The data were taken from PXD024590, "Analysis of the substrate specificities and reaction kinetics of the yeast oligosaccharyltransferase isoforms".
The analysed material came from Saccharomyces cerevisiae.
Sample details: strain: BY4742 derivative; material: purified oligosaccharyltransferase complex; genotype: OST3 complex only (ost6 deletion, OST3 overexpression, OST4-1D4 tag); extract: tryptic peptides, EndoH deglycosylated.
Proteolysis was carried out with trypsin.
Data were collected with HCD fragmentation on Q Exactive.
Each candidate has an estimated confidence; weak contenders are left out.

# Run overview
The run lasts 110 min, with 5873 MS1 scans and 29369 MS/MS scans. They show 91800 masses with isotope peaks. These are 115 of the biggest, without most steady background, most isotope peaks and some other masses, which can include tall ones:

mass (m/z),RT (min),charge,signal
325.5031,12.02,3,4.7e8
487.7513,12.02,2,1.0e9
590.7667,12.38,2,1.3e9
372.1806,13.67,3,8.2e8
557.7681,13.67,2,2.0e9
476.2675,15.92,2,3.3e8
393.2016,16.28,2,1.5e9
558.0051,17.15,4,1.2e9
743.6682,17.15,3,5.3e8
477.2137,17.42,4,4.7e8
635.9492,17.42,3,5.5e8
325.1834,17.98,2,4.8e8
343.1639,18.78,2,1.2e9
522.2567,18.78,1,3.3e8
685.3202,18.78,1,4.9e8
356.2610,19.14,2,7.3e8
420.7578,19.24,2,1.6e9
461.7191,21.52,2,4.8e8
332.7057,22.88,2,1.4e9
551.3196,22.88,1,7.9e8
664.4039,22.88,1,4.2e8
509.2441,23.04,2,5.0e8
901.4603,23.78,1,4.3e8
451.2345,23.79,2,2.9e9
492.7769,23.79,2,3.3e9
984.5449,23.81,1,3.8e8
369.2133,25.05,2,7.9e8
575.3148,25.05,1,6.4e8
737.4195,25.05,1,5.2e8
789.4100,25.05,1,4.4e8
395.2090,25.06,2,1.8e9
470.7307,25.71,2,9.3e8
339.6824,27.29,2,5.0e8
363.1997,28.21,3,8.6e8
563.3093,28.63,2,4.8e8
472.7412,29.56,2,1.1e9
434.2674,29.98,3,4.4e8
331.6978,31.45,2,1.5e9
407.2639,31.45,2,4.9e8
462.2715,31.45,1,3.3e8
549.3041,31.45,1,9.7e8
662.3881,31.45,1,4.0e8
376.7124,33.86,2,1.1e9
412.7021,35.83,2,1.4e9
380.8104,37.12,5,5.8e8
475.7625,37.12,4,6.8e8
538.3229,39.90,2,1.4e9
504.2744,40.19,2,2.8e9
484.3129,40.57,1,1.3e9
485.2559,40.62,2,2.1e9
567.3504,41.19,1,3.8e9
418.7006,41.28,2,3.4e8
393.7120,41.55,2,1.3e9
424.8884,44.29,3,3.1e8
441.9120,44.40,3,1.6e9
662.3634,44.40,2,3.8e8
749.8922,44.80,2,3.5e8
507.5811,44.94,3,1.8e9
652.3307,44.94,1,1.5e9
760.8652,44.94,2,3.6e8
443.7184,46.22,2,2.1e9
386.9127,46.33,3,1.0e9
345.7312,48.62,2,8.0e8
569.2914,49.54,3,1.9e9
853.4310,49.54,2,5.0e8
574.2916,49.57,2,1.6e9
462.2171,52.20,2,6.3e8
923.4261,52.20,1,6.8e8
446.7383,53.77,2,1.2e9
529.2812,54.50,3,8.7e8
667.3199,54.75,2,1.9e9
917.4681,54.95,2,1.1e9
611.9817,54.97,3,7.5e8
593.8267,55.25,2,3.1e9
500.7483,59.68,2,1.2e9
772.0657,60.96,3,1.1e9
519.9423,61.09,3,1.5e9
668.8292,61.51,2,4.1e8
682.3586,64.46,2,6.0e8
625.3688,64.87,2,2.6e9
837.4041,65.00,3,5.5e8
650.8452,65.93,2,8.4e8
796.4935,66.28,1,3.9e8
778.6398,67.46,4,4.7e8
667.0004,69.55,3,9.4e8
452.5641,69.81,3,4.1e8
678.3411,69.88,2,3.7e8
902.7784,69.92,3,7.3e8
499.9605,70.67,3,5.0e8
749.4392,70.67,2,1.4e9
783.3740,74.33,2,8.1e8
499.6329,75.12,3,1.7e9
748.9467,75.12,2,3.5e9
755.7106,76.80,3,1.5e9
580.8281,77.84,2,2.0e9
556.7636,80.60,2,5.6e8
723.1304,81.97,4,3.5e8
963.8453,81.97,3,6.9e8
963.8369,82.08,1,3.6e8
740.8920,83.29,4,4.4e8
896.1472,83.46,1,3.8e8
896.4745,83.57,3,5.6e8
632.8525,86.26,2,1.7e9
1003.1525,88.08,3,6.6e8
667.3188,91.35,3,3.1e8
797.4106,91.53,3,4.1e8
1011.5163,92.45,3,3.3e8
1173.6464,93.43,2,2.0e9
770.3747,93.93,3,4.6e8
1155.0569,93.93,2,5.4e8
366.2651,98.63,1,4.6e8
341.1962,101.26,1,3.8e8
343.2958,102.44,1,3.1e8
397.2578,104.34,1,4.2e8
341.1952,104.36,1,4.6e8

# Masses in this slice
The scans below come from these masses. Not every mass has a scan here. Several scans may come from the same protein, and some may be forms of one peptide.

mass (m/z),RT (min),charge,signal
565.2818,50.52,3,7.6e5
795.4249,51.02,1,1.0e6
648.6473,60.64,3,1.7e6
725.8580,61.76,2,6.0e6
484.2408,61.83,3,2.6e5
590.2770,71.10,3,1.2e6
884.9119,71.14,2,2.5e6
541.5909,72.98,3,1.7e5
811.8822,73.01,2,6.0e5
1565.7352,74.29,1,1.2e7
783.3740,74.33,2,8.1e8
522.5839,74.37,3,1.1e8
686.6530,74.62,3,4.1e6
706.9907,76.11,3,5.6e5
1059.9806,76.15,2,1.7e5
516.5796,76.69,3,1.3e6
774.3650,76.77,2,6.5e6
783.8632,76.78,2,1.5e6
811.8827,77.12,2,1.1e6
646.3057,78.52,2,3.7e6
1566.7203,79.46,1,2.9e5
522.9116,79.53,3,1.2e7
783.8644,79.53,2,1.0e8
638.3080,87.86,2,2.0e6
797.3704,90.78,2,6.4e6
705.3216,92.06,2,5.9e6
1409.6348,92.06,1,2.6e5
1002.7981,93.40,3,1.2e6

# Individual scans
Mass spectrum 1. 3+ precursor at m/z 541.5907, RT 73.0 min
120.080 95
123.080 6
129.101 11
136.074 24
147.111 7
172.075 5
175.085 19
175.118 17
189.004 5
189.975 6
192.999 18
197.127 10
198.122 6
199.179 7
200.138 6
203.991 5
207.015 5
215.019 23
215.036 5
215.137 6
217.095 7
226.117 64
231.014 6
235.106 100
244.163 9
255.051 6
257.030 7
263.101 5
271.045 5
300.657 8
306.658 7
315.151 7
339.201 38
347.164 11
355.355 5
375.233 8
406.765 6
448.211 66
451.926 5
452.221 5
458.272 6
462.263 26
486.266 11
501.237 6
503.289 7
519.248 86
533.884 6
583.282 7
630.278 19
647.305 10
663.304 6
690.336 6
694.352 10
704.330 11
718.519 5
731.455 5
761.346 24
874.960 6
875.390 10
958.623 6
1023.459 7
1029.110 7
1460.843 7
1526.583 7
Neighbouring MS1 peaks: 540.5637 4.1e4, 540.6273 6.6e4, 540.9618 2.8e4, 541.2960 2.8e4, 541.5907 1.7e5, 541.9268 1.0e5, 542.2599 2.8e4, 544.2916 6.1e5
Assignments:
175.118 → y1
347.164 → y2
448.211 → y3
519.248 → y4
647.305 → y5
704.330 → y6
761.346 → y7
875.390 → y8
263.101 → b2
501.237 → y4-H2O
630.278 → y5-NH3
315.151 → y5-H2O²⁺
583.282 → b5-H2O
235.106 → a2
198.122 → internal PQ-CO
226.117 → internal PQ
339.201 → internal PQL
486.266 → internal FPQL
120.080 → F immonium
Likeliest peptide: DFPQLFNGGQATD[Carbamidomethyl]R
How sure: very likely
From: Dolichyl-diphosphooligosaccharide--protein glycosyltransferase subunit STT3 (STT3, P39007)

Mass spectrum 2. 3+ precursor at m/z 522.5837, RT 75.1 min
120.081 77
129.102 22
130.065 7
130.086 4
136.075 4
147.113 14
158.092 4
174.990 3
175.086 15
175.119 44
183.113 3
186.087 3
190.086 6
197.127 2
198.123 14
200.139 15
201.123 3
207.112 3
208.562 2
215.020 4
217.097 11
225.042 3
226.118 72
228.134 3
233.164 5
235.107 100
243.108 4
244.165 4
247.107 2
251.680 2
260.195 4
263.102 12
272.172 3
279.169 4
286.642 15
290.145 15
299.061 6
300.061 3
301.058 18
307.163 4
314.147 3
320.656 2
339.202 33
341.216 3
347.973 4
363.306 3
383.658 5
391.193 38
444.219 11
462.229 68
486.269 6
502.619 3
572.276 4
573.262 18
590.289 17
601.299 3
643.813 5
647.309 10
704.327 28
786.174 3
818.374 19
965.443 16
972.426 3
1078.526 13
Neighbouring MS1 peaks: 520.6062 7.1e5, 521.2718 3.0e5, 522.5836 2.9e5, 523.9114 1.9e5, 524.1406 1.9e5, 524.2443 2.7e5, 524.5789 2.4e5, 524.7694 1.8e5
Relative to scan 1, this peptide measures about 57.02 Da lighter. Recurring here: that scan's b2 and y1. Shifted by that mass: scan 1's y2 to 290.145, y3 to 391.193, y4 to 462.229, y5 to 590.289, y6 to 647.309.
Assignments:
175.119 → y1
290.145 → y2
391.193 → y3
462.229 → y4
590.289 → y5
647.309 → y6
704.327 → y7
818.374 → y8
965.443 → y9
1078.526 → y10
263.102 → b2
601.299 → b5
158.092 → y1-NH3
444.219 → y4-H2O
572.276 → y5-H2O
573.262 → y5-NH3
286.642 → y5-H2O²⁺
643.813 → y12-NH3²⁺
235.107 → a2
186.087 → internal GQ
198.123 → internal PQ-CO
226.118 → internal PQ
243.108 → internal GGQ
314.147 → internal GGQA
339.202 → internal PQL
486.269 → internal FPQL
120.081 → F immonium
Likeliest peptide: DFPQLFNGGQATDR
How sure: near certain
From: Dolichyl-diphosphooligosaccharide--protein glycosyltransferase subunit STT3 (STT3, P39007)

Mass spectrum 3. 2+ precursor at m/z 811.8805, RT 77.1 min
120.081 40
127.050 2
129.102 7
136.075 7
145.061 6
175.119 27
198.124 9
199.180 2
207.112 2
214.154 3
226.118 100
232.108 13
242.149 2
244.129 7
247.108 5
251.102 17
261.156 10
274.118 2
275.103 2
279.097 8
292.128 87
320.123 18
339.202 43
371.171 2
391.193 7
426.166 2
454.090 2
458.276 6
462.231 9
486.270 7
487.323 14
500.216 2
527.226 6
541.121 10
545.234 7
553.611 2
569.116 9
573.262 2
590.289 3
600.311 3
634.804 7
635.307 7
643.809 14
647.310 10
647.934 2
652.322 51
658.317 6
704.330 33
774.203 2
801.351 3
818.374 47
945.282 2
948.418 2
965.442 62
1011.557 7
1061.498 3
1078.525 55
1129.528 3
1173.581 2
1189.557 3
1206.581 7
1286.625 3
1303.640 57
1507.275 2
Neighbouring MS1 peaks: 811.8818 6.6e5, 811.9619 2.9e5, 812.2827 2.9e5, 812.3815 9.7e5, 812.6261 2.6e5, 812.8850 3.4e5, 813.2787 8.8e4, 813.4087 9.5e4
Assignments:
175.119 → y1
391.193 → y3
462.231 → y4
590.289 → y5
647.310 → y6
704.330 → y7
818.374 → y8
965.442 → y9
1078.525 → y10
1206.581 → y11
1303.640 → y12
652.322 → y12²⁺
320.123 → b2
545.234 → b4
658.317 → b5
573.262 → y5-NH3
801.351 → y8-NH3
948.418 → y9-NH3
1061.498 → y10-NH3
1189.557 → y11-NH3
643.809 → y12-NH3²⁺
527.226 → b4-H2O
145.061 → a1
292.128 → a2
198.124 → internal PQ-CO
214.154 → internal QL-CO
226.118 → internal PQ
242.149 → internal QL
339.202 → internal PQL
486.270 → internal FPQL
600.311 → internal PQLFN
120.081 → F immonium
Likeliest peptide: [Carbamidomethyl]-DFPQLFNGGQATDR
How sure: toss-up
Alternative assignments: D[Carbamidomethyl]FPQLFNGGQATDR, long shot
From: Dolichyl-diphosphooligosaccharide--protein glycosyltransferase subunit STT3 (STT3, P39007), if the peptide is right

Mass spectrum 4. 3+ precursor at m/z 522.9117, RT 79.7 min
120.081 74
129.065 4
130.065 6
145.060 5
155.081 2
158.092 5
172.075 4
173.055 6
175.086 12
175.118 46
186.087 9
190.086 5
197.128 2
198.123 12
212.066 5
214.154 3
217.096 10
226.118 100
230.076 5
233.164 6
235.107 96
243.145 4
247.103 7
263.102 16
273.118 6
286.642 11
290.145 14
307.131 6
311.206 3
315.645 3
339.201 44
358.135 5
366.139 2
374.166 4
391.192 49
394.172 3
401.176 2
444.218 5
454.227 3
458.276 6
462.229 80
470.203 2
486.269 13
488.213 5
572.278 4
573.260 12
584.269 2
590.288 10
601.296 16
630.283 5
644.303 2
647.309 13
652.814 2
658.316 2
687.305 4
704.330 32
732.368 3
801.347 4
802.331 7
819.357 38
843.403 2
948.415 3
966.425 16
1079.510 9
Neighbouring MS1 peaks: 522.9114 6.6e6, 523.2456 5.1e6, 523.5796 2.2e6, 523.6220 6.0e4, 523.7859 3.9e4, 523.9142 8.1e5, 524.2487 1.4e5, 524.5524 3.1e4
Relative to scan 2, the neutral mass is about 0.98 Da heavier. Shared peaks include that scan's b5, y1, y2, y3, y4, y5, y6 and y7. Moved by the same mass: scan 2's y8 to 819.357, y9 to 966.425, y10 to 1079.510.
Assignments:
175.118 → y1
290.145 → y2
391.192 → y3
462.229 → y4
590.288 → y5
647.309 → y6
704.330 → y7
819.357 → y8
966.425 → y9
1079.510 → y10
652.814 → y12²⁺
263.102 → b2
488.213 → b4
601.296 → b5
158.092 → y1-NH3
273.118 → y2-NH3
374.166 → y3-NH3
444.218 → y4-H2O
572.278 → y5-H2O
573.260 → y5-NH3
286.642 → y5-H2O²⁺
630.283 → y6-NH3
315.645 → y6-NH3²⁺
687.305 → y7-NH3
801.347 → y8-H2O
802.331 → y8-NH3
401.176 → y8-H2O²⁺
948.415 → y9-H2O
644.303 → y12-NH3²⁺
470.203 → b4-H2O
584.269 → b5-NH3
235.107 → a2
145.060 → internal N[Deamidated]G-CO
173.055 → internal N[Deamidated]G
186.087 → internal GQ
198.123 → internal PQ-CO
226.118 → internal PQ
230.076 → internal N[Deamidated]GG
339.201 → internal PQL
358.135 → internal N[Deamidated]GGQ
486.269 → internal FPQL
658.316 → internal PQLFN[Deamidated]G
120.081 → F immonium
Likeliest peptide: DFPQLFN[Deamidated]GGQATDR
How sure: near certain
From: Dolichyl-diphosphooligosaccharide--protein glycosyltransferase subunit STT3 (STT3, P39007)

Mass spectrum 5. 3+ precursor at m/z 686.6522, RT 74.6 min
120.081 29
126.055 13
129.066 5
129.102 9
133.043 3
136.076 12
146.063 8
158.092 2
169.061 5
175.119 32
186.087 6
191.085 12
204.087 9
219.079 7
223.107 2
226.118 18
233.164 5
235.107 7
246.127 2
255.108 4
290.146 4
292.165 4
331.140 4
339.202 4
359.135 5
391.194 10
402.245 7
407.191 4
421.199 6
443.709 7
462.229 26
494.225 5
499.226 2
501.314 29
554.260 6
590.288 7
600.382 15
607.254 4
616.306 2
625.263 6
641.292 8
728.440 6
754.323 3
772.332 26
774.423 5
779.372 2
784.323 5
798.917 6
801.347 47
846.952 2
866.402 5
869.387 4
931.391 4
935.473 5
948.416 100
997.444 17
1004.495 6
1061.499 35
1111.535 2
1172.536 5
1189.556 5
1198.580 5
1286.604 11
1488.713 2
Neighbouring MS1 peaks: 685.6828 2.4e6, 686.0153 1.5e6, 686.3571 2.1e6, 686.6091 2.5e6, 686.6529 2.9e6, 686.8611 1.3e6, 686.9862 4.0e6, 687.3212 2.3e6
Relative to scan 2, this peptide measures about 492.21 Da heavier. Shared peaks include scan 2's y1, y2, y3, y4 and y5.
Assignments:
175.119 → y1
290.146 → y2
391.194 → y3
462.229 → y4
590.288 → y5
801.347 → y8
948.416 → y9
1061.499 → y10
1189.556 → y11
1286.604 → y12
219.079 → b2
625.263 → b5
772.332 → b6
869.387 → b7
997.444 → b8
499.226 → b8²⁺
158.092 → y1-NH3
223.107 → y4-NH3²⁺
784.323 → y8-NH3
931.391 → y9-NH3
1172.536 → y11-NH3
607.254 → b5-H2O
754.323 → b6-H2O
191.085 → a2
186.087 → internal GQ
226.118 → internal PQ
292.165 → internal YK
339.202 → internal PQL
359.135 → internal FN[Ammonia-loss]GG
407.191 → internal YKD
494.225 → internal SYKD
554.260 → internal YKDF
120.081 → F immonium
136.076 → Y immonium
Likeliest peptide: MSYKDFPQLFN[Ammonia-loss]GGQATDR
How sure: likely
From: Dolichyl-diphosphooligosaccharide--protein glycosyltransferase subunit STT3 (STT3, P39007), if the peptide is right

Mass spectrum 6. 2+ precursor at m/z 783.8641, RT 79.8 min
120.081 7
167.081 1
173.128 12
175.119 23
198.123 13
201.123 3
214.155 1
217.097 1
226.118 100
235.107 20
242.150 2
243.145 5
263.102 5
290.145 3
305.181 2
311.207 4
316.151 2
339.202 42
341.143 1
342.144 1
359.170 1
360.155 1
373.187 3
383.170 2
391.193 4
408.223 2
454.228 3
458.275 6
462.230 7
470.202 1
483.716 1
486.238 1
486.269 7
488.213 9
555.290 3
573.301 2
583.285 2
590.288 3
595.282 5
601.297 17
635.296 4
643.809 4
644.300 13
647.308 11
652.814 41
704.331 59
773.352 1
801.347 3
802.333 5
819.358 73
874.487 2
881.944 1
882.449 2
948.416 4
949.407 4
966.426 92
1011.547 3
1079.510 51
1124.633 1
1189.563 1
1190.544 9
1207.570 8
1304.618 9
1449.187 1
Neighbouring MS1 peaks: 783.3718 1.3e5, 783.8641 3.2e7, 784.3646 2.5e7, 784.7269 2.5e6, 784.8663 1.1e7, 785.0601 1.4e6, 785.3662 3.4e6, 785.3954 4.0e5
The same neutral mass as scan 4, at another charge and at about the same time. Shared peaks include scan 4's y4, y5, y6, y7, y8, y9, y10 and y12²⁺.
Assignments:
175.119 → y1
290.145 → y2
391.193 → y3
462.230 → y4
590.288 → y5
647.308 → y6
704.331 → y7
819.358 → y8
966.426 → y9
483.716 → y9²⁺
1079.510 → y10
1207.570 → y11
1304.618 → y12
652.814 → y12²⁺
263.102 → b2
360.155 → b3
488.213 → b4
601.297 → b5
801.347 → y8-H2O
802.333 → y8-NH3
948.416 → y9-H2O
949.407 → y9-NH3
1189.563 → y11-H2O
1190.544 → y11-NH3
595.282 → y11-H2O²⁺
643.809 → y12-H2O²⁺
644.300 → y12-NH3²⁺
342.144 → b3-H2O
470.202 → b4-H2O
583.285 → b5-H2O
235.107 → a2
573.301 → a5
198.123 → internal PQ-CO
214.155 → internal QL-CO
226.118 → internal PQ
242.150 → internal QL
339.202 → internal PQL
373.187 → internal FPQ
486.269 → internal FPQL
120.081 → F immonium
Likeliest peptide: DFPQLFN[Deamidated]GGQATDR
How sure: near certain
From: Dolichyl-diphosphooligosaccharide--protein glycosyltransferase subunit STT3 (STT3, P39007)

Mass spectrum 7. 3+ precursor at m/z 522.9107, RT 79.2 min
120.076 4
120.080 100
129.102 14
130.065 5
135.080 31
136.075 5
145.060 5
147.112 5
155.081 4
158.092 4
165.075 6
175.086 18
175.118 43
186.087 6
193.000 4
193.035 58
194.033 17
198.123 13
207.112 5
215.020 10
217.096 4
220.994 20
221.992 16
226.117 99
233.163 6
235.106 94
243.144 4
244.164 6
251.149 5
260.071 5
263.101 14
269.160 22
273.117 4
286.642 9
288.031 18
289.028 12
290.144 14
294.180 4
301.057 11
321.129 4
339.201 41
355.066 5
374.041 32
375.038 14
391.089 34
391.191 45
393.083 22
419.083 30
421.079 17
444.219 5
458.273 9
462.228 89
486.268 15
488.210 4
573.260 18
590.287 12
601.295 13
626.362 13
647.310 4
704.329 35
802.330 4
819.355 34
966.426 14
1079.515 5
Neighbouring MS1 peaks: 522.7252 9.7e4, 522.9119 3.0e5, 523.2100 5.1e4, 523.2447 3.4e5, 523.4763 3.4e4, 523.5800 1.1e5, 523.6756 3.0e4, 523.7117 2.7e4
The same precursor as scan 4. Recurring here: scan 4's y3, y4, y5, y6, y7, y8, y9 and y10.
Assignments:
175.118 → y1
290.144 → y2
391.191 → y3
462.228 → y4
590.287 → y5
647.310 → y6
704.329 → y7
819.355 → y8
966.426 → y9
1079.515 → y10
263.101 → b2
488.210 → b4
601.295 → b5
158.092 → y1-NH3
273.117 → y2-NH3
444.219 → y4-H2O
573.260 → y5-NH3
286.642 → y5-H2O²⁺
802.330 → y8-NH3
235.106 → a2
186.087 → internal GQ
198.123 → internal PQ-CO
226.117 → internal PQ
339.201 → internal PQL
486.268 → internal FPQL
120.080 → F immonium
Likeliest peptide: DFPQLFN[Deamidated]GGQATDR
How sure: near certain
From: Dolichyl-diphosphooligosaccharide--protein glycosyltransferase subunit STT3 (STT3, P39007)

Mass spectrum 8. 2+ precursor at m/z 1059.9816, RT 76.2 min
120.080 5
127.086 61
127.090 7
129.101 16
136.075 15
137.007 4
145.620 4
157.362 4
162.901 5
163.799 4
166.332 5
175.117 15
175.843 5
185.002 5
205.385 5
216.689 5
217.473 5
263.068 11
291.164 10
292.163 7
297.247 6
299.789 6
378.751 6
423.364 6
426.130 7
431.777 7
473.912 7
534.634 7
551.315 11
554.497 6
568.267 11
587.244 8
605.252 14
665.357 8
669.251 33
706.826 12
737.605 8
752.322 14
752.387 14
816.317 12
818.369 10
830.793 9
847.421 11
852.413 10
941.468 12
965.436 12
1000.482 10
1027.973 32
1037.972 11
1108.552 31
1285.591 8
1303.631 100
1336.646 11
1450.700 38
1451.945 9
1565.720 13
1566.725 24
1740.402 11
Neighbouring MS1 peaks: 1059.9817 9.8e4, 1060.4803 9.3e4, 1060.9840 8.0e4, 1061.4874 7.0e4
Assignments:
175.117 → y1
818.369 → y8
965.436 → y9
1303.631 → y12
1450.700 → y13
1565.720 → y14
263.068 → b2
426.130 → b3
669.251 → b5
816.317 → b6
605.252 → b5-CH4SO
752.322 → b6-CH4SO
1027.973 → precursor-CH4SO²⁺
120.080 → F immonium
136.075 → Y immonium
1566.725 → y14 iso1
Likeliest peptide: [Formyl]-M[Oxidation]SYKDFPQLFNGGQATDR
How sure: long shot
Alternative assignments: M[Oxidation]S[Formyl]YKDFPQLFNGGQATDR, long shot
From: Dolichyl-diphosphooligosaccharide--protein glycosyltransferase subunit STT3 (STT3, P39007), if the peptide is right

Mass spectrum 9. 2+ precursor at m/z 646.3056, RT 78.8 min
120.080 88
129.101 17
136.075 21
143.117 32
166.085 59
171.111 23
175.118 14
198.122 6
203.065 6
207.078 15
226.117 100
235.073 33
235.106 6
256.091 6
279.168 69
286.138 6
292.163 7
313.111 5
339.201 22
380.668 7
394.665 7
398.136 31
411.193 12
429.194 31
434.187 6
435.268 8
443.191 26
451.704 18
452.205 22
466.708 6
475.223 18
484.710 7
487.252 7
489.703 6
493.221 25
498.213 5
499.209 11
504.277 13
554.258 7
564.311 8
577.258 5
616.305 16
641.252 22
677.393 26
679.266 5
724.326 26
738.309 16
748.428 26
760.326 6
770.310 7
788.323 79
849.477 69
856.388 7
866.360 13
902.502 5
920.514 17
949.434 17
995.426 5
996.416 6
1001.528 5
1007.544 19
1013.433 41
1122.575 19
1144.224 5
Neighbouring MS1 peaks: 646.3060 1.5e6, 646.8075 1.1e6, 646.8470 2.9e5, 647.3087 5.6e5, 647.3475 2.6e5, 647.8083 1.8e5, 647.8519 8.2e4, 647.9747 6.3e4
Assignments:
166.085 → y1
279.168 → y2
504.277 → y4
235.073 → b2
398.136 → b3
641.252 → b5
788.323 → b6
394.665 → b6²⁺
443.191 → b7²⁺
1013.433 → b8
487.252 → y4-NH3
577.258 → b5-CH4SO
724.326 → b6-CH4SO
770.310 → b6-H2O
434.187 → b7-H2O²⁺
949.434 → b8-CH4SO
995.426 → b8-H2O
498.213 → b8-H2O²⁺
207.078 → a2
760.326 → a6
198.122 → internal PQ-CO
226.117 → internal PQ
292.163 → internal YK
339.201 → internal PQL
554.258 → internal YKDF
120.080 → F immonium
136.075 → Y immonium
Likeliest peptide: M[Oxidation]SYKDFPQLF
How sure: near certain
From: Dolichyl-diphosphooligosaccharide--protein glycosyltransferase subunit STT3 (STT3, P39007)

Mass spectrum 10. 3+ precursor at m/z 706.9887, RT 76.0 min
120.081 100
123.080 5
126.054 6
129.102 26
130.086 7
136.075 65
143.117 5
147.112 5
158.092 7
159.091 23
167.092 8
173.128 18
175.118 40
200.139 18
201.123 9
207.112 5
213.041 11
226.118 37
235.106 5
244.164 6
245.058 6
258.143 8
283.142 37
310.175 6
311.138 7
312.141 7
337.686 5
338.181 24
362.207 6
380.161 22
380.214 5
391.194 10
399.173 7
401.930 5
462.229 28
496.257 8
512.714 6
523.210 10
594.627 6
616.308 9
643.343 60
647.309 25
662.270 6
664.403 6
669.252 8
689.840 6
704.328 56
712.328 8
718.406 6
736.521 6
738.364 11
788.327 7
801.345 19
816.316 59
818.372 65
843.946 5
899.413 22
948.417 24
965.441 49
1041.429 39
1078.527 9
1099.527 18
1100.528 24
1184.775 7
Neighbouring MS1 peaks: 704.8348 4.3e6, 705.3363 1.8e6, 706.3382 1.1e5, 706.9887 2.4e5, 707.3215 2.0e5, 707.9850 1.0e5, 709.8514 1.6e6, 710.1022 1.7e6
Against scan 2, this peptide measures about 553.21 Da heavier. Recurring here: that scan's y1, y3, y4, y6, y7, y8, y9 and y10. Moved by the same mass: scan 2's b2 to 816.316 (b6 here).
Assignments:
175.118 → y1
391.194 → y3
462.229 → y4
647.309 → y6
704.328 → y7
818.372 → y8
965.441 → y9
1078.527 → y10
669.252 → b5
816.316 → b6
1041.429 → b8
158.092 → y1-NH3
801.345 → y8-NH3
948.417 → y9-NH3
245.058 → b2-H2O
788.327 → a6
226.118 → internal PQ
120.081 → F immonium
136.075 → Y immonium
Likeliest peptide: [Formyl]-M[Oxidation]SYKDFPQLFNGGQATDR
How sure: likely
Alternative assignments: M[Oxidation]S[Formyl]YKDFPQLFNGGQATDR, long shot
From: Dolichyl-diphosphooligosaccharide--protein glycosyltransferase subunit STT3 (STT3, P39007)

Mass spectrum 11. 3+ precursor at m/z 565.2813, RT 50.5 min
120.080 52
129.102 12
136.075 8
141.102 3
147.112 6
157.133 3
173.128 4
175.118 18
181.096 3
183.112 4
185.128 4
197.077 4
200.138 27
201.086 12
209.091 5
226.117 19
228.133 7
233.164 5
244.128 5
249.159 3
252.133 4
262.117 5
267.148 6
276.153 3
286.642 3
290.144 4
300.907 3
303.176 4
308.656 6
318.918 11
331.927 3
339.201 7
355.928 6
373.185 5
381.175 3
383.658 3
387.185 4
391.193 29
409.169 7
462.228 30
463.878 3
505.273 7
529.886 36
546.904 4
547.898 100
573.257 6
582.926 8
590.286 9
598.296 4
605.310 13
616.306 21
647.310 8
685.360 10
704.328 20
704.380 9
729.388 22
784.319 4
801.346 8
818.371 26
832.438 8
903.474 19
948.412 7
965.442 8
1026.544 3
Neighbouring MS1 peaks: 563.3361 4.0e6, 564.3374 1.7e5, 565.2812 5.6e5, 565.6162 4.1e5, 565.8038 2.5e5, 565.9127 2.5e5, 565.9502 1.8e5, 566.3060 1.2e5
Relative to scan 2, this peptide measures about 128.09 Da heavier. Recurring here: scan 2's y1, y2, y4, y5, y6, y7, y8 and y9. Moved by the same mass: that scan's b2 to 391.193 (b3 here), b5 to 729.388 (b6 here).
Assignments:
175.118 → y1
290.144 → y2
462.228 → y4
590.286 → y5
647.310 → y6
704.328 → y7
818.371 → y8
965.442 → y9
244.128 → b2
391.193 → b3
616.306 → b5
308.656 → b5²⁺
729.388 → b6
573.257 → y5-NH3
286.642 → y5-H2O²⁺
801.346 → y8-NH3
948.412 → y9-NH3
226.117 → b2-H2O
373.185 → b3-H2O
598.296 → b5-H2O
262.117 → internal FN
339.201 → internal PQL
120.080 → F immonium
Likeliest peptide: KDFPQLFNGGQATDR
How sure: near certain
From: Dolichyl-diphosphooligosaccharide--protein glycosyltransferase subunit STT3 (STT3, P39007)

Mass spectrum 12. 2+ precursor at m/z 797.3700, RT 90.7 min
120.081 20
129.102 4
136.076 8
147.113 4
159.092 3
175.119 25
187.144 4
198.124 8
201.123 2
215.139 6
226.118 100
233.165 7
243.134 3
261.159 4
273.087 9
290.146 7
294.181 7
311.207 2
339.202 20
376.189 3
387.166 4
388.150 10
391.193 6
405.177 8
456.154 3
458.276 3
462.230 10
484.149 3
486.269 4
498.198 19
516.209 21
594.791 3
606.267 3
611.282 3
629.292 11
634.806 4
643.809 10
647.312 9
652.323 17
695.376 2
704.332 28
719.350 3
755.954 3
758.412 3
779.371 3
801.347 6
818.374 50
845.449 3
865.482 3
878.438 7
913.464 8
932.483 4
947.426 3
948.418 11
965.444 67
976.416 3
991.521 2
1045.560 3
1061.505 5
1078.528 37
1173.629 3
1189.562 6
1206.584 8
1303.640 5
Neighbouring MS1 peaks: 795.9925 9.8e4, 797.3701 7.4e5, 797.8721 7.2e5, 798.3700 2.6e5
Relative to scan 2, this peptide measures about 28.00 Da heavier. Recurring here: scan 2's y2, y3, y4, y6, y7, y8, y9 and y10. Shifted by that mass: scan 2's b5 to 629.292.
Assignments:
175.119 → y1
290.146 → y2
391.193 → y3
462.230 → y4
647.312 → y6
704.332 → y7
818.374 → y8
965.444 → y9
1078.528 → y10
1206.584 → y11
1303.640 → y12
652.323 → y12²⁺
388.150 → b3
516.209 → b4
629.292 → b5
947.426 → b8
801.347 → y8-NH3
948.418 → y9-NH3
1061.505 → y10-NH3
1189.562 → y11-NH3
594.791 → y11-H2O²⁺
643.809 → y12-NH3²⁺
273.087 → b2-H2O
498.198 → b4-H2O
611.282 → b5-H2O
198.124 → internal PQ-CO
226.118 → internal PQ
233.165 → internal LF-CO
261.159 → internal LF
339.202 → internal PQL
486.269 → internal FPQL
120.081 → F immonium
Likeliest peptide: [Formyl]-DFPQLFNGGQATDR
How sure: likely
From: Dolichyl-diphosphooligosaccharide--protein glycosyltransferase subunit STT3 (STT3, P39007), if the peptide is right

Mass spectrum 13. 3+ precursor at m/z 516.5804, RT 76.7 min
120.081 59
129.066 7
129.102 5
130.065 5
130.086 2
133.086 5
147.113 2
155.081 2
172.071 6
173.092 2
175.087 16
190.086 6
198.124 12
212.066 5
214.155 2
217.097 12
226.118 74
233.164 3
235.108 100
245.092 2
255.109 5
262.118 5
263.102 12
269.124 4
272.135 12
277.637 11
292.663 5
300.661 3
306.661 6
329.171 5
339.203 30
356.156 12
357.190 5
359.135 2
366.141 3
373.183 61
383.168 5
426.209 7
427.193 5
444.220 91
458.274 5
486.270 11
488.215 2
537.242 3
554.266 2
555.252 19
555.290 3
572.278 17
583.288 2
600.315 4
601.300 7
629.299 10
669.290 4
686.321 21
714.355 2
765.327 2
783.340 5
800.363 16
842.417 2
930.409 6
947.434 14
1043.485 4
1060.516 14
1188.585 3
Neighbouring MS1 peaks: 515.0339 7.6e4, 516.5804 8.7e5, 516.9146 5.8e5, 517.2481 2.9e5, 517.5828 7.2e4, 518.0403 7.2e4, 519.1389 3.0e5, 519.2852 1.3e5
Compared with scan 2, the neutral mass is about 18.01 Da lighter. Recurring here: that scan's b2 and b5. Shifted by that mass: scan 2's y2 to 272.135, y3 to 373.183, y4 to 444.220, y5 to 572.278, y6 to 629.299.
Assignments:
272.135 → y2
373.183 → y3
444.220 → y4
572.278 → y5
629.299 → y6
686.321 → y7
800.363 → y8
947.434 → y9
1060.516 → y10
1188.585 → y11
263.102 → b2
488.215 → b4
601.300 → b5
255.109 → y2-NH3
356.156 → y3-NH3
426.209 → y4-H2O
427.193 → y4-NH3
554.266 → y5-H2O
555.252 → y5-NH3
277.637 → y5-H2O²⁺
669.290 → y7-NH3
783.340 → y8-NH3
930.409 → y9-NH3
1043.485 → y10-NH3
245.092 → b2-H2O
583.288 → b5-H2O
235.108 → a2
155.081 → internal AT-H2O
172.071 → internal NG
173.092 → internal AT
198.124 → internal PQ-CO
226.118 → internal PQ
262.118 → internal FN
339.203 → internal PQL
486.270 → internal FPQL
600.315 → internal PQLFN
120.081 → F immonium
Likeliest peptide: DFPQLFNGGQATD[Dehydrated]R
How sure: very likely
From: Dolichyl-diphosphooligosaccharide--protein glycosyltransferase subunit STT3 (STT3, P39007)

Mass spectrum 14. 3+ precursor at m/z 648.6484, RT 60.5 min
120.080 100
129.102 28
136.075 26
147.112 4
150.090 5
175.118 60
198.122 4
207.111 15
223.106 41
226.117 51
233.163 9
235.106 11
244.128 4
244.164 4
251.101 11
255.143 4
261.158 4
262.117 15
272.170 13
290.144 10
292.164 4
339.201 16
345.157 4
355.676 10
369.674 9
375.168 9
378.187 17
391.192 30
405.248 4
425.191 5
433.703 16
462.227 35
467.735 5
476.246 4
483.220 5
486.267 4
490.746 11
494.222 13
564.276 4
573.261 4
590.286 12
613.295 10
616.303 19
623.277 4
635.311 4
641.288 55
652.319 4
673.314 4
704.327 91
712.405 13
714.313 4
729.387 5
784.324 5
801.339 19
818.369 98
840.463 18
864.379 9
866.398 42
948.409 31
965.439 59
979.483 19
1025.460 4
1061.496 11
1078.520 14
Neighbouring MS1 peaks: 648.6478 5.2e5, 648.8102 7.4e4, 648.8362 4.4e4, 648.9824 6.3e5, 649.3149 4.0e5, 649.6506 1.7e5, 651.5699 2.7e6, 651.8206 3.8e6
Relative to scan 11, this peptide measures about 250.10 Da heavier. Recurring here: scan 11's y1, y2, y4, y5, y7, y8 and y9. Moved by the same mass, divided by the ion's charge: that scan's b2 to 494.222 (b4 here), b3 to 641.288 (b5 here), b5 to 866.398 (b7 here), b5²⁺ to 433.703 (b7²⁺ here), b6 to 979.483 (b8 here).
Assignments:
175.118 → y1
290.144 → y2
391.192 → y3
462.227 → y4
590.286 → y5
704.327 → y7
818.369 → y8
965.439 → y9
483.220 → y9²⁺
1078.520 → y10
652.319 → y12²⁺
251.101 → b2
494.222 → b4
641.288 → b5
369.674 → b6²⁺
866.398 → b7
433.703 → b7²⁺
979.483 → b8
573.261 → y5-NH3
801.339 → y8-NH3
948.409 → y9-NH3
1061.496 → y10-NH3
623.277 → b5-H2O
425.191 → b7-NH3²⁺
223.106 → a2
613.295 → a5
198.122 → internal PQ-CO
226.117 → internal PQ
233.163 → internal LF-CO
244.128 → internal KD
261.158 → internal LF
262.117 → internal FN
292.164 → internal YK
339.201 → internal PQL
486.267 → internal FPQL
120.080 → F immonium
136.075 → Y immonium
Likeliest peptide: SYKDFPQLFNGGQATDR
How sure: near certain
From: Dolichyl-diphosphooligosaccharide--protein glycosyltransferase subunit STT3 (STT3, P39007)

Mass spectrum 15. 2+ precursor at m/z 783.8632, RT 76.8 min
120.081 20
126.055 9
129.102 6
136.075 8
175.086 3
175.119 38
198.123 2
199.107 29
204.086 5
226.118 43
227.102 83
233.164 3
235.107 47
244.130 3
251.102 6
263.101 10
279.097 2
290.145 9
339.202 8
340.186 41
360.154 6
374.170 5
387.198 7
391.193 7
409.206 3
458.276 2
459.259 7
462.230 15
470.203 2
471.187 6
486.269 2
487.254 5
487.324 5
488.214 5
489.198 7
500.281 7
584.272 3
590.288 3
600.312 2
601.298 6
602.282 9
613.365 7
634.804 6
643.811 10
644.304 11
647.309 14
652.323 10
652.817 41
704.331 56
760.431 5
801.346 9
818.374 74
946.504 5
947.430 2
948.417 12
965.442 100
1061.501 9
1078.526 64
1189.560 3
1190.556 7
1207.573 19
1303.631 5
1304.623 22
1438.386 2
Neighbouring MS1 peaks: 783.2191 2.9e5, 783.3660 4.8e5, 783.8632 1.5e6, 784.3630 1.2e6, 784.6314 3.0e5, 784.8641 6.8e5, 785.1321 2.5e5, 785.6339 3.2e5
Same neutral mass as scan 4, at another charge, but 3 min earlier. A modification may sit on another residue here, which would move the fragments between the two sites. Recurring here: scan 4's y1, y2, y3, y4, y5, y6, y7 and y12²⁺.
Assignments:
175.119 → y1
290.145 → y2
391.193 → y3
462.230 → y4
590.288 → y5
647.309 → y6
704.331 → y7
818.374 → y8
965.442 → y9
1078.526 → y10
1207.573 → y11
1304.623 → y12
652.817 → y12²⁺
263.101 → b2
360.154 → b3
489.198 → b4
602.282 → b5
374.170 → y3-NH3
801.346 → y8-NH3
947.430 → y9-H2O
948.417 → y9-NH3
1061.501 → y10-NH3
1189.560 → y11-H2O
643.811 → y12-H2O²⁺
644.304 → y12-NH3²⁺
471.187 → b4-H2O
584.272 → b5-H2O
235.107 → a2
199.107 → internal PQ[Deamidated]-CO
227.102 → internal PQ[Deamidated]
340.186 → internal PQ[Deamidated]L
487.254 → internal FPQ[Deamidated]L
601.298 → internal PQ[Deamidated]LFN
120.081 → F immonium
Likeliest peptide: DFPQ[Deamidated]LFNGGQATDR
How sure: near certain
From: Dolichyl-diphosphooligosaccharide--protein glycosyltransferase subunit STT3 (STT3, P39007)

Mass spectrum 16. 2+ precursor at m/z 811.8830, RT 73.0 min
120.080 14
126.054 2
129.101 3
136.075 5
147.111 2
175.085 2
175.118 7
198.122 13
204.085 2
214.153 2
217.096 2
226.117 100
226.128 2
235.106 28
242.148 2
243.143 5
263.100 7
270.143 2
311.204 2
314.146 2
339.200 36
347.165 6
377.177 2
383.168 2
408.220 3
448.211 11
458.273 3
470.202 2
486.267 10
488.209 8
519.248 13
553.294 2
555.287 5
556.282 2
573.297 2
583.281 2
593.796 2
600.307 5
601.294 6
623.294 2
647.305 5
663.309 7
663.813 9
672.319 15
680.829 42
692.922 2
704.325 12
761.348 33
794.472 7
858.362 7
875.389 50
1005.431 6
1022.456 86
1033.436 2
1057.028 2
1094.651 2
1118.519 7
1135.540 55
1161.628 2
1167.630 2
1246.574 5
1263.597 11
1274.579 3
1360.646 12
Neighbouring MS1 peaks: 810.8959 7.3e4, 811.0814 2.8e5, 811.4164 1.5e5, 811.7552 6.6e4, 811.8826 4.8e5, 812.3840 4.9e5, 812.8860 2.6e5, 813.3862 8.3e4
The same neutral mass as scan 1, in a different charge state and at about the same time. Shared peaks include scan 1's y1, y2, y3, y4, y5, y6, y7 and y8.
Assignments:
175.118 → y1
347.165 → y2
448.211 → y3
519.248 → y4
647.305 → y5
704.325 → y6
761.348 → y7
875.389 → y8
1022.456 → y9
1135.540 → y10
1263.597 → y11
1360.646 → y12
680.829 → y12²⁺
263.100 → b2
488.209 → b4
601.294 → b5
858.362 → y8-NH3
1005.431 → y9-NH3
1118.519 → y10-NH3
1246.574 → y11-NH3
623.294 → y11-H2O²⁺
672.319 → y12-NH3²⁺
470.202 → b4-H2O
583.281 → b5-H2O
235.106 → a2
573.297 → a5
198.122 → internal PQ-CO
214.153 → internal QL-CO
226.117 → internal PQ
242.148 → internal QL
314.146 → internal GGQA
339.200 → internal PQL
486.267 → internal FPQL
600.307 → internal PQLFN
120.080 → F immonium
Likeliest peptide: DFPQLFNGGQATD[Carbamidomethyl]R
How sure: very likely
From: Dolichyl-diphosphooligosaccharide--protein glycosyltransferase subunit STT3 (STT3, P39007)

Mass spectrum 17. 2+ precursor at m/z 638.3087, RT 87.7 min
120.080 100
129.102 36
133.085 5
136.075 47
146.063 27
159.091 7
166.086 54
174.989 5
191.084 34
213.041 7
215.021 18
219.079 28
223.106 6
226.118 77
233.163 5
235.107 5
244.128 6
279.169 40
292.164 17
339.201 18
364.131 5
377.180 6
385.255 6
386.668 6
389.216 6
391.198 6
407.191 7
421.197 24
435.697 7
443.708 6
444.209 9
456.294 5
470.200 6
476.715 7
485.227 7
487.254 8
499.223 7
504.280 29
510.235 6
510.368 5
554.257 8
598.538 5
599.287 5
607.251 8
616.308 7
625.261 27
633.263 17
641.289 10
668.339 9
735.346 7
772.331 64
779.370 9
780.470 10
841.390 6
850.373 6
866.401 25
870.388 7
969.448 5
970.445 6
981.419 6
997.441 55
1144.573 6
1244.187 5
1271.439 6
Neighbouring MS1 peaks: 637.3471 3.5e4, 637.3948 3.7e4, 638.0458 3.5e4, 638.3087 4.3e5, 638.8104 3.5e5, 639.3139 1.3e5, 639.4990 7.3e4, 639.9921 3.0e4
Relative to scan 9, this peptide measures about 15.99 Da lighter. Recurring here: scan 9's y1, y2 and y4. Shifted by that mass, divided by the ion's charge: that scan's b2 to 219.079, b5 to 625.261, b6 to 772.331, b6²⁺ to 386.668, b8 to 997.441.
Assignments:
166.086 → y1
279.169 → y2
504.280 → y4
1144.573 → y9
219.079 → b2
510.235 → b4
625.261 → b5
772.331 → b6
386.668 → b6²⁺
997.441 → b8
499.223 → b8²⁺
389.216 → y3-H2O
487.254 → y4-NH3
364.131 → b3-H2O
607.251 → b5-H2O
191.084 → a2
969.448 → a8
226.118 → internal PQ
244.128 → internal KD
292.164 → internal YK
339.201 → internal PQL
391.198 → internal KDF
407.191 → internal YKD
554.257 → internal YKDF
120.080 → F immonium
136.075 → Y immonium
970.445 → a8 iso1
Likeliest peptide: MSYKDFPQLF
How sure: near certain
From: Dolichyl-diphosphooligosaccharide--protein glycosyltransferase subunit STT3 (STT3, P39007)

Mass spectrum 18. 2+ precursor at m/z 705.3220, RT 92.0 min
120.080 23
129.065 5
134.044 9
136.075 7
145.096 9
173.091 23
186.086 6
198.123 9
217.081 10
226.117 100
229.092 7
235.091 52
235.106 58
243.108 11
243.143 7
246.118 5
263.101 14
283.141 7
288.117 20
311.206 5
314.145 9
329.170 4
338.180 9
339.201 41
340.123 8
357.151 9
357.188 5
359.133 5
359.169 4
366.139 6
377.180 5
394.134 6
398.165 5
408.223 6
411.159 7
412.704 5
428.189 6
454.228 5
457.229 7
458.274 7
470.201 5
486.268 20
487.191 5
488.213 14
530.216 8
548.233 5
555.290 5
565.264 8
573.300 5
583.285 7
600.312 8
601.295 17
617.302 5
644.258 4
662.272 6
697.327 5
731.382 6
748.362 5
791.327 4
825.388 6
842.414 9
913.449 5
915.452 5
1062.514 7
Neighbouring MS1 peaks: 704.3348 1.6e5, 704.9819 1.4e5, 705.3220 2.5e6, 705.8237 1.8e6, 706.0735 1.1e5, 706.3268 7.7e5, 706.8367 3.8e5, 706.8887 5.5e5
Relative to scan 2, this peptide measures about 156.10 Da lighter. The peaks in common include that scan's b2 and b5. Moved by the same mass: scan 2's y2 to 134.044 (y1 here), y3 to 235.091 (y2 here), y7 to 548.233 (y6 here), y8 to 662.272 (y7 here).
Assignments:
134.044 → y1
235.091 → y2
548.233 → y6
662.272 → y7
263.101 → b2
488.213 → b4
601.295 → b5
748.362 → b6
217.081 → y2-H2O
288.117 → y3-H2O
530.216 → y6-H2O
644.258 → y7-H2O
791.327 → y8-H2O
470.201 → b4-H2O
583.285 → b5-H2O
235.106 → a2
573.300 → a5
229.092 → internal NGG
243.108 → internal GGQ
314.145 → internal GGQA
339.201 → internal PQL
357.151 → internal NGGQ
486.268 → internal FPQL
600.312 → internal PQLFN
120.080 → F immonium
Likeliest peptide: DFPQLFNGGQATD
How sure: near certain
From: Dolichyl-diphosphooligosaccharide--protein glycosyltransferase subunit STT3 (STT3, P39007)

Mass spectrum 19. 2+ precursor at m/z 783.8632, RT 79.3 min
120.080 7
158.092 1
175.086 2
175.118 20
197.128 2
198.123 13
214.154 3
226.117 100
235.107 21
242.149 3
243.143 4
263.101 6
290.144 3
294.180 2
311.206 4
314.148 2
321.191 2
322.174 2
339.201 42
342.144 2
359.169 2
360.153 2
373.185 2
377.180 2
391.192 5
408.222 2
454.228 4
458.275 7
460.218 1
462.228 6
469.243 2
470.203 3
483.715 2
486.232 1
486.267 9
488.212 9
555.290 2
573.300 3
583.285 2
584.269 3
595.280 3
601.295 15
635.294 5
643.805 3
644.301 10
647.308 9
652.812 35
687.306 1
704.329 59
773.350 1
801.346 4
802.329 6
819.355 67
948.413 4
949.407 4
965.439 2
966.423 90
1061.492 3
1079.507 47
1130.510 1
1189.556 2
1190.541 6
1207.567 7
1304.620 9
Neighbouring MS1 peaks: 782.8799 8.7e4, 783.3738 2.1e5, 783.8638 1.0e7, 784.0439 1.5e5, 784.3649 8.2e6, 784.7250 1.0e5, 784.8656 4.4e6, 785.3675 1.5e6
The same precursor as scan 15, but 2 min later. A modification may sit on another residue here, which would move the fragments between the two sites. Shared peaks include that scan's y2, y3, y4, y6, y7, y11, y12 and y12²⁺.
Assignments:
175.118 → y1
290.144 → y2
391.192 → y3
462.228 → y4
647.308 → y6
704.329 → y7
819.355 → y8
966.423 → y9
483.715 → y9²⁺
1079.507 → y10
1207.567 → y11
1304.620 → y12
652.812 → y12²⁺
263.101 → b2
360.153 → b3
488.212 → b4
601.295 → b5
158.092 → y1-NH3
373.185 → y3-H2O
687.306 → y7-NH3
801.346 → y8-H2O
802.329 → y8-NH3
948.413 → y9-H2O
1061.492 → y10-H2O
1189.556 → y11-H2O
1190.541 → y11-NH3
595.280 → y11-H2O²⁺
643.805 → y12-H2O²⁺
644.301 → y12-NH3²⁺
342.144 → b3-H2O
470.203 → b4-H2O
583.285 → b5-H2O
584.269 → b5-NH3
235.107 → a2
460.218 → a4
573.300 → a5
198.123 → internal PQ-CO
214.154 → internal QL-CO
226.117 → internal PQ
242.149 → internal QL
339.201 → internal PQL
486.267 → internal FPQL
120.080 → F immonium
Likeliest peptide: DFPQLFN[Deamidated]GGQATDR
How sure: near certain
From: Dolichyl-diphosphooligosaccharide--protein glycosyltransferase subunit STT3 (STT3, P39007)

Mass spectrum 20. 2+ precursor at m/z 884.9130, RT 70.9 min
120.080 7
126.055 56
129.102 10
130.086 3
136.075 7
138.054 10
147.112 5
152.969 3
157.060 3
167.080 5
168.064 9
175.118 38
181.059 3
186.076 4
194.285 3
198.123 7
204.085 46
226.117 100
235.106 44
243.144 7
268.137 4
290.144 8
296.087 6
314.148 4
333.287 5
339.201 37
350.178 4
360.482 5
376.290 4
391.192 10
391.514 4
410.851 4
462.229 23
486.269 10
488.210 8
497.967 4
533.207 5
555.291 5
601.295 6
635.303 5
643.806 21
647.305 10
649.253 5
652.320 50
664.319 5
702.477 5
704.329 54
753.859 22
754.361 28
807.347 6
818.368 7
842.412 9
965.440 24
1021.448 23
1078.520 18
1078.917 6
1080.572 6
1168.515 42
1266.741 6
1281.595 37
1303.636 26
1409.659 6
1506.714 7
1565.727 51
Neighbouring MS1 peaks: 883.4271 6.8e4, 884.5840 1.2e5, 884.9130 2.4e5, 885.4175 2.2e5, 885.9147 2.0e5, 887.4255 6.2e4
Assignments:
175.118 → y1
290.144 → y2
391.192 → y3
462.229 → y4
647.305 → y6
704.329 → y7
818.368 → y8
965.440 → y9
1078.520 → y10
1303.636 → y12
652.320 → y12²⁺
488.210 → b4
601.295 → b5
643.806 → y12-NH3²⁺
235.106 → a2
138.054 → ox HexNAc fragment
168.064 → ox HexNAc-2H2O
186.076 → ox HexNAc-H2O
204.085 → ox HexNAc
1565.727 → Y0
198.123 → internal PQ-CO
226.117 → internal PQ
339.201 → internal PQL
486.269 → internal FPQL
120.080 → F immonium
Likeliest peptide: DFPQLFNGGQAT[Glycan:O-HexNAc1]DR
How sure: very likely
From: Dolichyl-diphosphooligosaccharide--protein glycosyltransferase subunit STT3 (STT3, P39007)

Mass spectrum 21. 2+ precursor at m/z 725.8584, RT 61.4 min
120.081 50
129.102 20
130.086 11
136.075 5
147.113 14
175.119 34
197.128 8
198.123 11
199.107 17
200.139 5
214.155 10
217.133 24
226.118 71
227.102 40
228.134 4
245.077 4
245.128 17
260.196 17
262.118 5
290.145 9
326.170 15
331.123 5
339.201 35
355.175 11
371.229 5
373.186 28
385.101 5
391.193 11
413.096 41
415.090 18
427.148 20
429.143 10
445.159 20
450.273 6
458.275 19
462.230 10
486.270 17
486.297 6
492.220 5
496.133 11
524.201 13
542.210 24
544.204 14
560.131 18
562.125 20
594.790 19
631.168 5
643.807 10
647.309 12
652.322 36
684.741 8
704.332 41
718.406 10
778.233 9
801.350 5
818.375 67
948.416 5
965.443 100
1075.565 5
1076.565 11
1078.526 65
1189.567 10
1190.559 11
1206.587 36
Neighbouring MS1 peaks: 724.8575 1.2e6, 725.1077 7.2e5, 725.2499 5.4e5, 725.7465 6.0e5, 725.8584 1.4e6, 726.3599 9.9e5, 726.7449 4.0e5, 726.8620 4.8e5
Compared with scan 2, this peptide measures about 115.03 Da lighter. The peaks in common include that scan's y2, y3, y4, y6, y7, y8, y9 and y10. Shifted by that mass: scan 2's b5 to 486.270 (b4 here).
Assignments:
175.119 → y1
290.145 → y2
391.193 → y3
462.230 → y4
647.309 → y6
704.332 → y7
818.375 → y8
965.443 → y9
1078.526 → y10
1206.587 → y11
652.322 → y12²⁺
245.128 → b2
373.186 → b3
486.270 → b4
801.350 → y8-NH3
948.416 → y9-NH3
1189.567 → y11-NH3
594.790 → y11-H2O²⁺
643.807 → y12-NH3²⁺
355.175 → b3-H2O
217.133 → a2
458.275 → a4
198.123 → internal PQ-CO
226.118 → internal PQ
262.118 → internal FN
339.201 → internal PQL
120.081 → F immonium
Likeliest peptide: FPQLFNGGQATDR
How sure: near certain
From: Dolichyl-diphosphooligosaccharide--protein glycosyltransferase subunit STT3 (STT3, P39007)

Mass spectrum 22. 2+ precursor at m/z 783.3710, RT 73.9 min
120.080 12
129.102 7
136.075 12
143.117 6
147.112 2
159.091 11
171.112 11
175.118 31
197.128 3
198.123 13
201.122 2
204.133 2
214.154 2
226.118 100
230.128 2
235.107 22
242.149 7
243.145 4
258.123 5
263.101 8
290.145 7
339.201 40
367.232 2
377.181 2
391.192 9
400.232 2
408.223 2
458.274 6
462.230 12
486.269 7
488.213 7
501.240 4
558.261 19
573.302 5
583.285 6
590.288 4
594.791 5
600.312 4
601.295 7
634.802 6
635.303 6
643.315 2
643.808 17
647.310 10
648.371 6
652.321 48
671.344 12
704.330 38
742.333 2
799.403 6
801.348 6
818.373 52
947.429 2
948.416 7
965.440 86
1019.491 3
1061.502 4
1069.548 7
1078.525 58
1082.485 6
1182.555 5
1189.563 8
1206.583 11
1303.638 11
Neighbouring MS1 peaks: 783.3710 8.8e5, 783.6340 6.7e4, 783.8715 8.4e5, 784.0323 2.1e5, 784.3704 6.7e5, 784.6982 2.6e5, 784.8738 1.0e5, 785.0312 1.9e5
The same neutral mass as scan 2, at another charge. Recurring here: scan 2's y3, y4, y5, y6, y7, y8, y9 and y10.
Assignments:
175.118 → y1
290.145 → y2
391.192 → y3
462.230 → y4
590.288 → y5
647.310 → y6
704.330 → y7
818.373 → y8
965.440 → y9
1078.525 → y10
1206.583 → y11
1303.638 → y12
652.321 → y12²⁺
263.101 → b2
488.213 → b4
601.295 → b5
801.348 → y8-NH3
947.429 → y9-H2O
948.416 → y9-NH3
1061.502 → y10-NH3
1189.563 → y11-NH3
594.791 → y11-H2O²⁺
643.315 → y12-H2O²⁺
643.808 → y12-NH3²⁺
583.285 → b5-H2O
235.107 → a2
573.302 → a5
198.123 → internal PQ-CO
214.154 → internal QL-CO
226.118 → internal PQ
242.149 → internal QL
339.201 → internal PQL
486.269 → internal FPQL
600.312 → internal PQLFN
120.080 → F immonium
Likeliest peptide: DFPQLFNGGQATDR
How sure: near certain
From: Dolichyl-diphosphooligosaccharide--protein glycosyltransferase subunit STT3 (STT3, P39007)

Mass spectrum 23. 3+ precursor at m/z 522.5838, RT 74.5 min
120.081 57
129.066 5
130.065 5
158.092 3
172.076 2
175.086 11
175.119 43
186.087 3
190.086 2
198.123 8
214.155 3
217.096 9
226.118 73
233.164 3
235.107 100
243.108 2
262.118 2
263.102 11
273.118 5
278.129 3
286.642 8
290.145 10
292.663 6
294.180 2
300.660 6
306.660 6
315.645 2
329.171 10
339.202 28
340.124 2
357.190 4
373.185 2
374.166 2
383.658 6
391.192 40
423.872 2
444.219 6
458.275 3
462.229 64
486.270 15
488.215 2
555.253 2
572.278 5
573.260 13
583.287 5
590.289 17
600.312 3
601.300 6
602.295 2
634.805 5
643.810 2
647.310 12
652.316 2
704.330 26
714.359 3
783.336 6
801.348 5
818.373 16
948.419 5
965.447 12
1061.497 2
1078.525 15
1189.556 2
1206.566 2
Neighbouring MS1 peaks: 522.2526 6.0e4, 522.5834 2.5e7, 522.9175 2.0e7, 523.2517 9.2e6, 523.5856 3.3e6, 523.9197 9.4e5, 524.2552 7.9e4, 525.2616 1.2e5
Same precursor as scan 2. Shared peaks include scan 2's y3, y4, y5, y6, y7, y8, y9 and y10.
Assignments:
175.119 → y1
290.145 → y2
391.192 → y3
462.229 → y4
590.289 → y5
647.310 → y6
704.330 → y7
818.373 → y8
965.447 → y9
1078.525 → y10
652.316 → y12²⁺
263.102 → b2
488.215 → b4
601.300 → b5
158.092 → y1-NH3
273.118 → y2-NH3
373.185 → y3-H2O
374.166 → y3-NH3
444.219 → y4-H2O
572.278 → y5-H2O
573.260 → y5-NH3
286.642 → y5-H2O²⁺
315.645 → y6-NH3²⁺
801.348 → y8-NH3
948.419 → y9-NH3
1061.497 → y10-NH3
1189.556 → y11-NH3
643.810 → y12-NH3²⁺
583.287 → b5-H2O
235.107 → a2
186.087 → internal GQ
198.123 → internal PQ-CO
226.118 → internal PQ
243.108 → internal GGQ
262.118 → internal FN
339.202 → internal PQL
486.270 → internal FPQL
600.312 → internal PQLFN
120.081 → F immonium
Likeliest peptide: DFPQLFNGGQATDR
How sure: near certain
From: Dolichyl-diphosphooligosaccharide--protein glycosyltransferase subunit STT3 (STT3, P39007)

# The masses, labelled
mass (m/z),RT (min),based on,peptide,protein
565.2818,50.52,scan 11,KDFPQLFNGGQATDR,STT3
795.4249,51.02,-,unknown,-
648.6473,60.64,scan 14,SYKDFPQLFNGGQATDR,STT3
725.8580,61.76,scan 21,FPQLFNGGQATDR,STT3
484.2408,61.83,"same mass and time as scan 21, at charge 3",FPQLFNGGQATDR,STT3
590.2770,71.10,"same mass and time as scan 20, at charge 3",DFPQLFNGGQAT[Glycan:O-HexNAc1]DR,STT3
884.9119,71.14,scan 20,DFPQLFNGGQAT[Glycan:O-HexNAc1]DR,STT3
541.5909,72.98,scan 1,DFPQLFNGGQATD[Carbamidomethyl]R,STT3
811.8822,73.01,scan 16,DFPQLFNGGQATD[Carbamidomethyl]R,STT3
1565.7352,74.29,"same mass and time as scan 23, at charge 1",DFPQLFNGGQATDR,STT3
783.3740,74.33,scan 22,DFPQLFNGGQATDR,STT3
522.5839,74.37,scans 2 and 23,DFPQLFNGGQATDR,STT3
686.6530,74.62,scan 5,MSYKDFPQLFN[Ammonia-loss]GGQATDR (uncertain),"STT3, if the peptide is right"
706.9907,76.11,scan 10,[Formyl]-M[Oxidation]SYKDFPQLFNGGQATDR (site uncertain),STT3
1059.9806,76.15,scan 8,[Formyl]-M[Oxidation]SYKDFPQLFNGGQATDR (only a guess),"STT3, if the peptide is right"
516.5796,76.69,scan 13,DFPQLFNGGQATD[Dehydrated]R,STT3
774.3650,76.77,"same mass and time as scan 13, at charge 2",DFPQLFNGGQATD[Dehydrated]R,STT3
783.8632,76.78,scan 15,DFPQ[Deamidated]LFNGGQATDR,STT3
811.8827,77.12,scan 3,[Carbamidomethyl]-DFPQLFNGGQATDR (only a guess),"STT3, if the peptide is right"
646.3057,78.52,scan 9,M[Oxidation]SYKDFPQLF,STT3
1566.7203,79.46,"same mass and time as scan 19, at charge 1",DFPQLFN[Deamidated]GGQATDR,STT3
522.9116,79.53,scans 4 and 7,DFPQLFN[Deamidated]GGQATDR,STT3
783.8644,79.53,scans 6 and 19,DFPQLFN[Deamidated]GGQATDR,STT3
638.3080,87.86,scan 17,MSYKDFPQLF,STT3
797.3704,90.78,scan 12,[Formyl]-DFPQLFNGGQATDR (uncertain),"STT3, if the peptide is right"
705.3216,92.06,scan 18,DFPQLFNGGQATD,STT3
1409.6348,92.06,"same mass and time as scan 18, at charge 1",DFPQLFNGGQATD,STT3
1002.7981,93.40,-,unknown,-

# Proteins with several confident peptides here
- Scans 1, 2, 4, 6, 7, 9, 10, 11, 13, 14, 15, 16, 17, 18, 19, 20, 21, 22 and 23: 7 peptides of Dolichyl-diphosphooligosaccharide--protein glycosyltransferase subunit STT3 (STT3, P39007). These scans cover residues 632-649 of its 718 residues. Scans 3, 5, 8 and 12 may belong here too.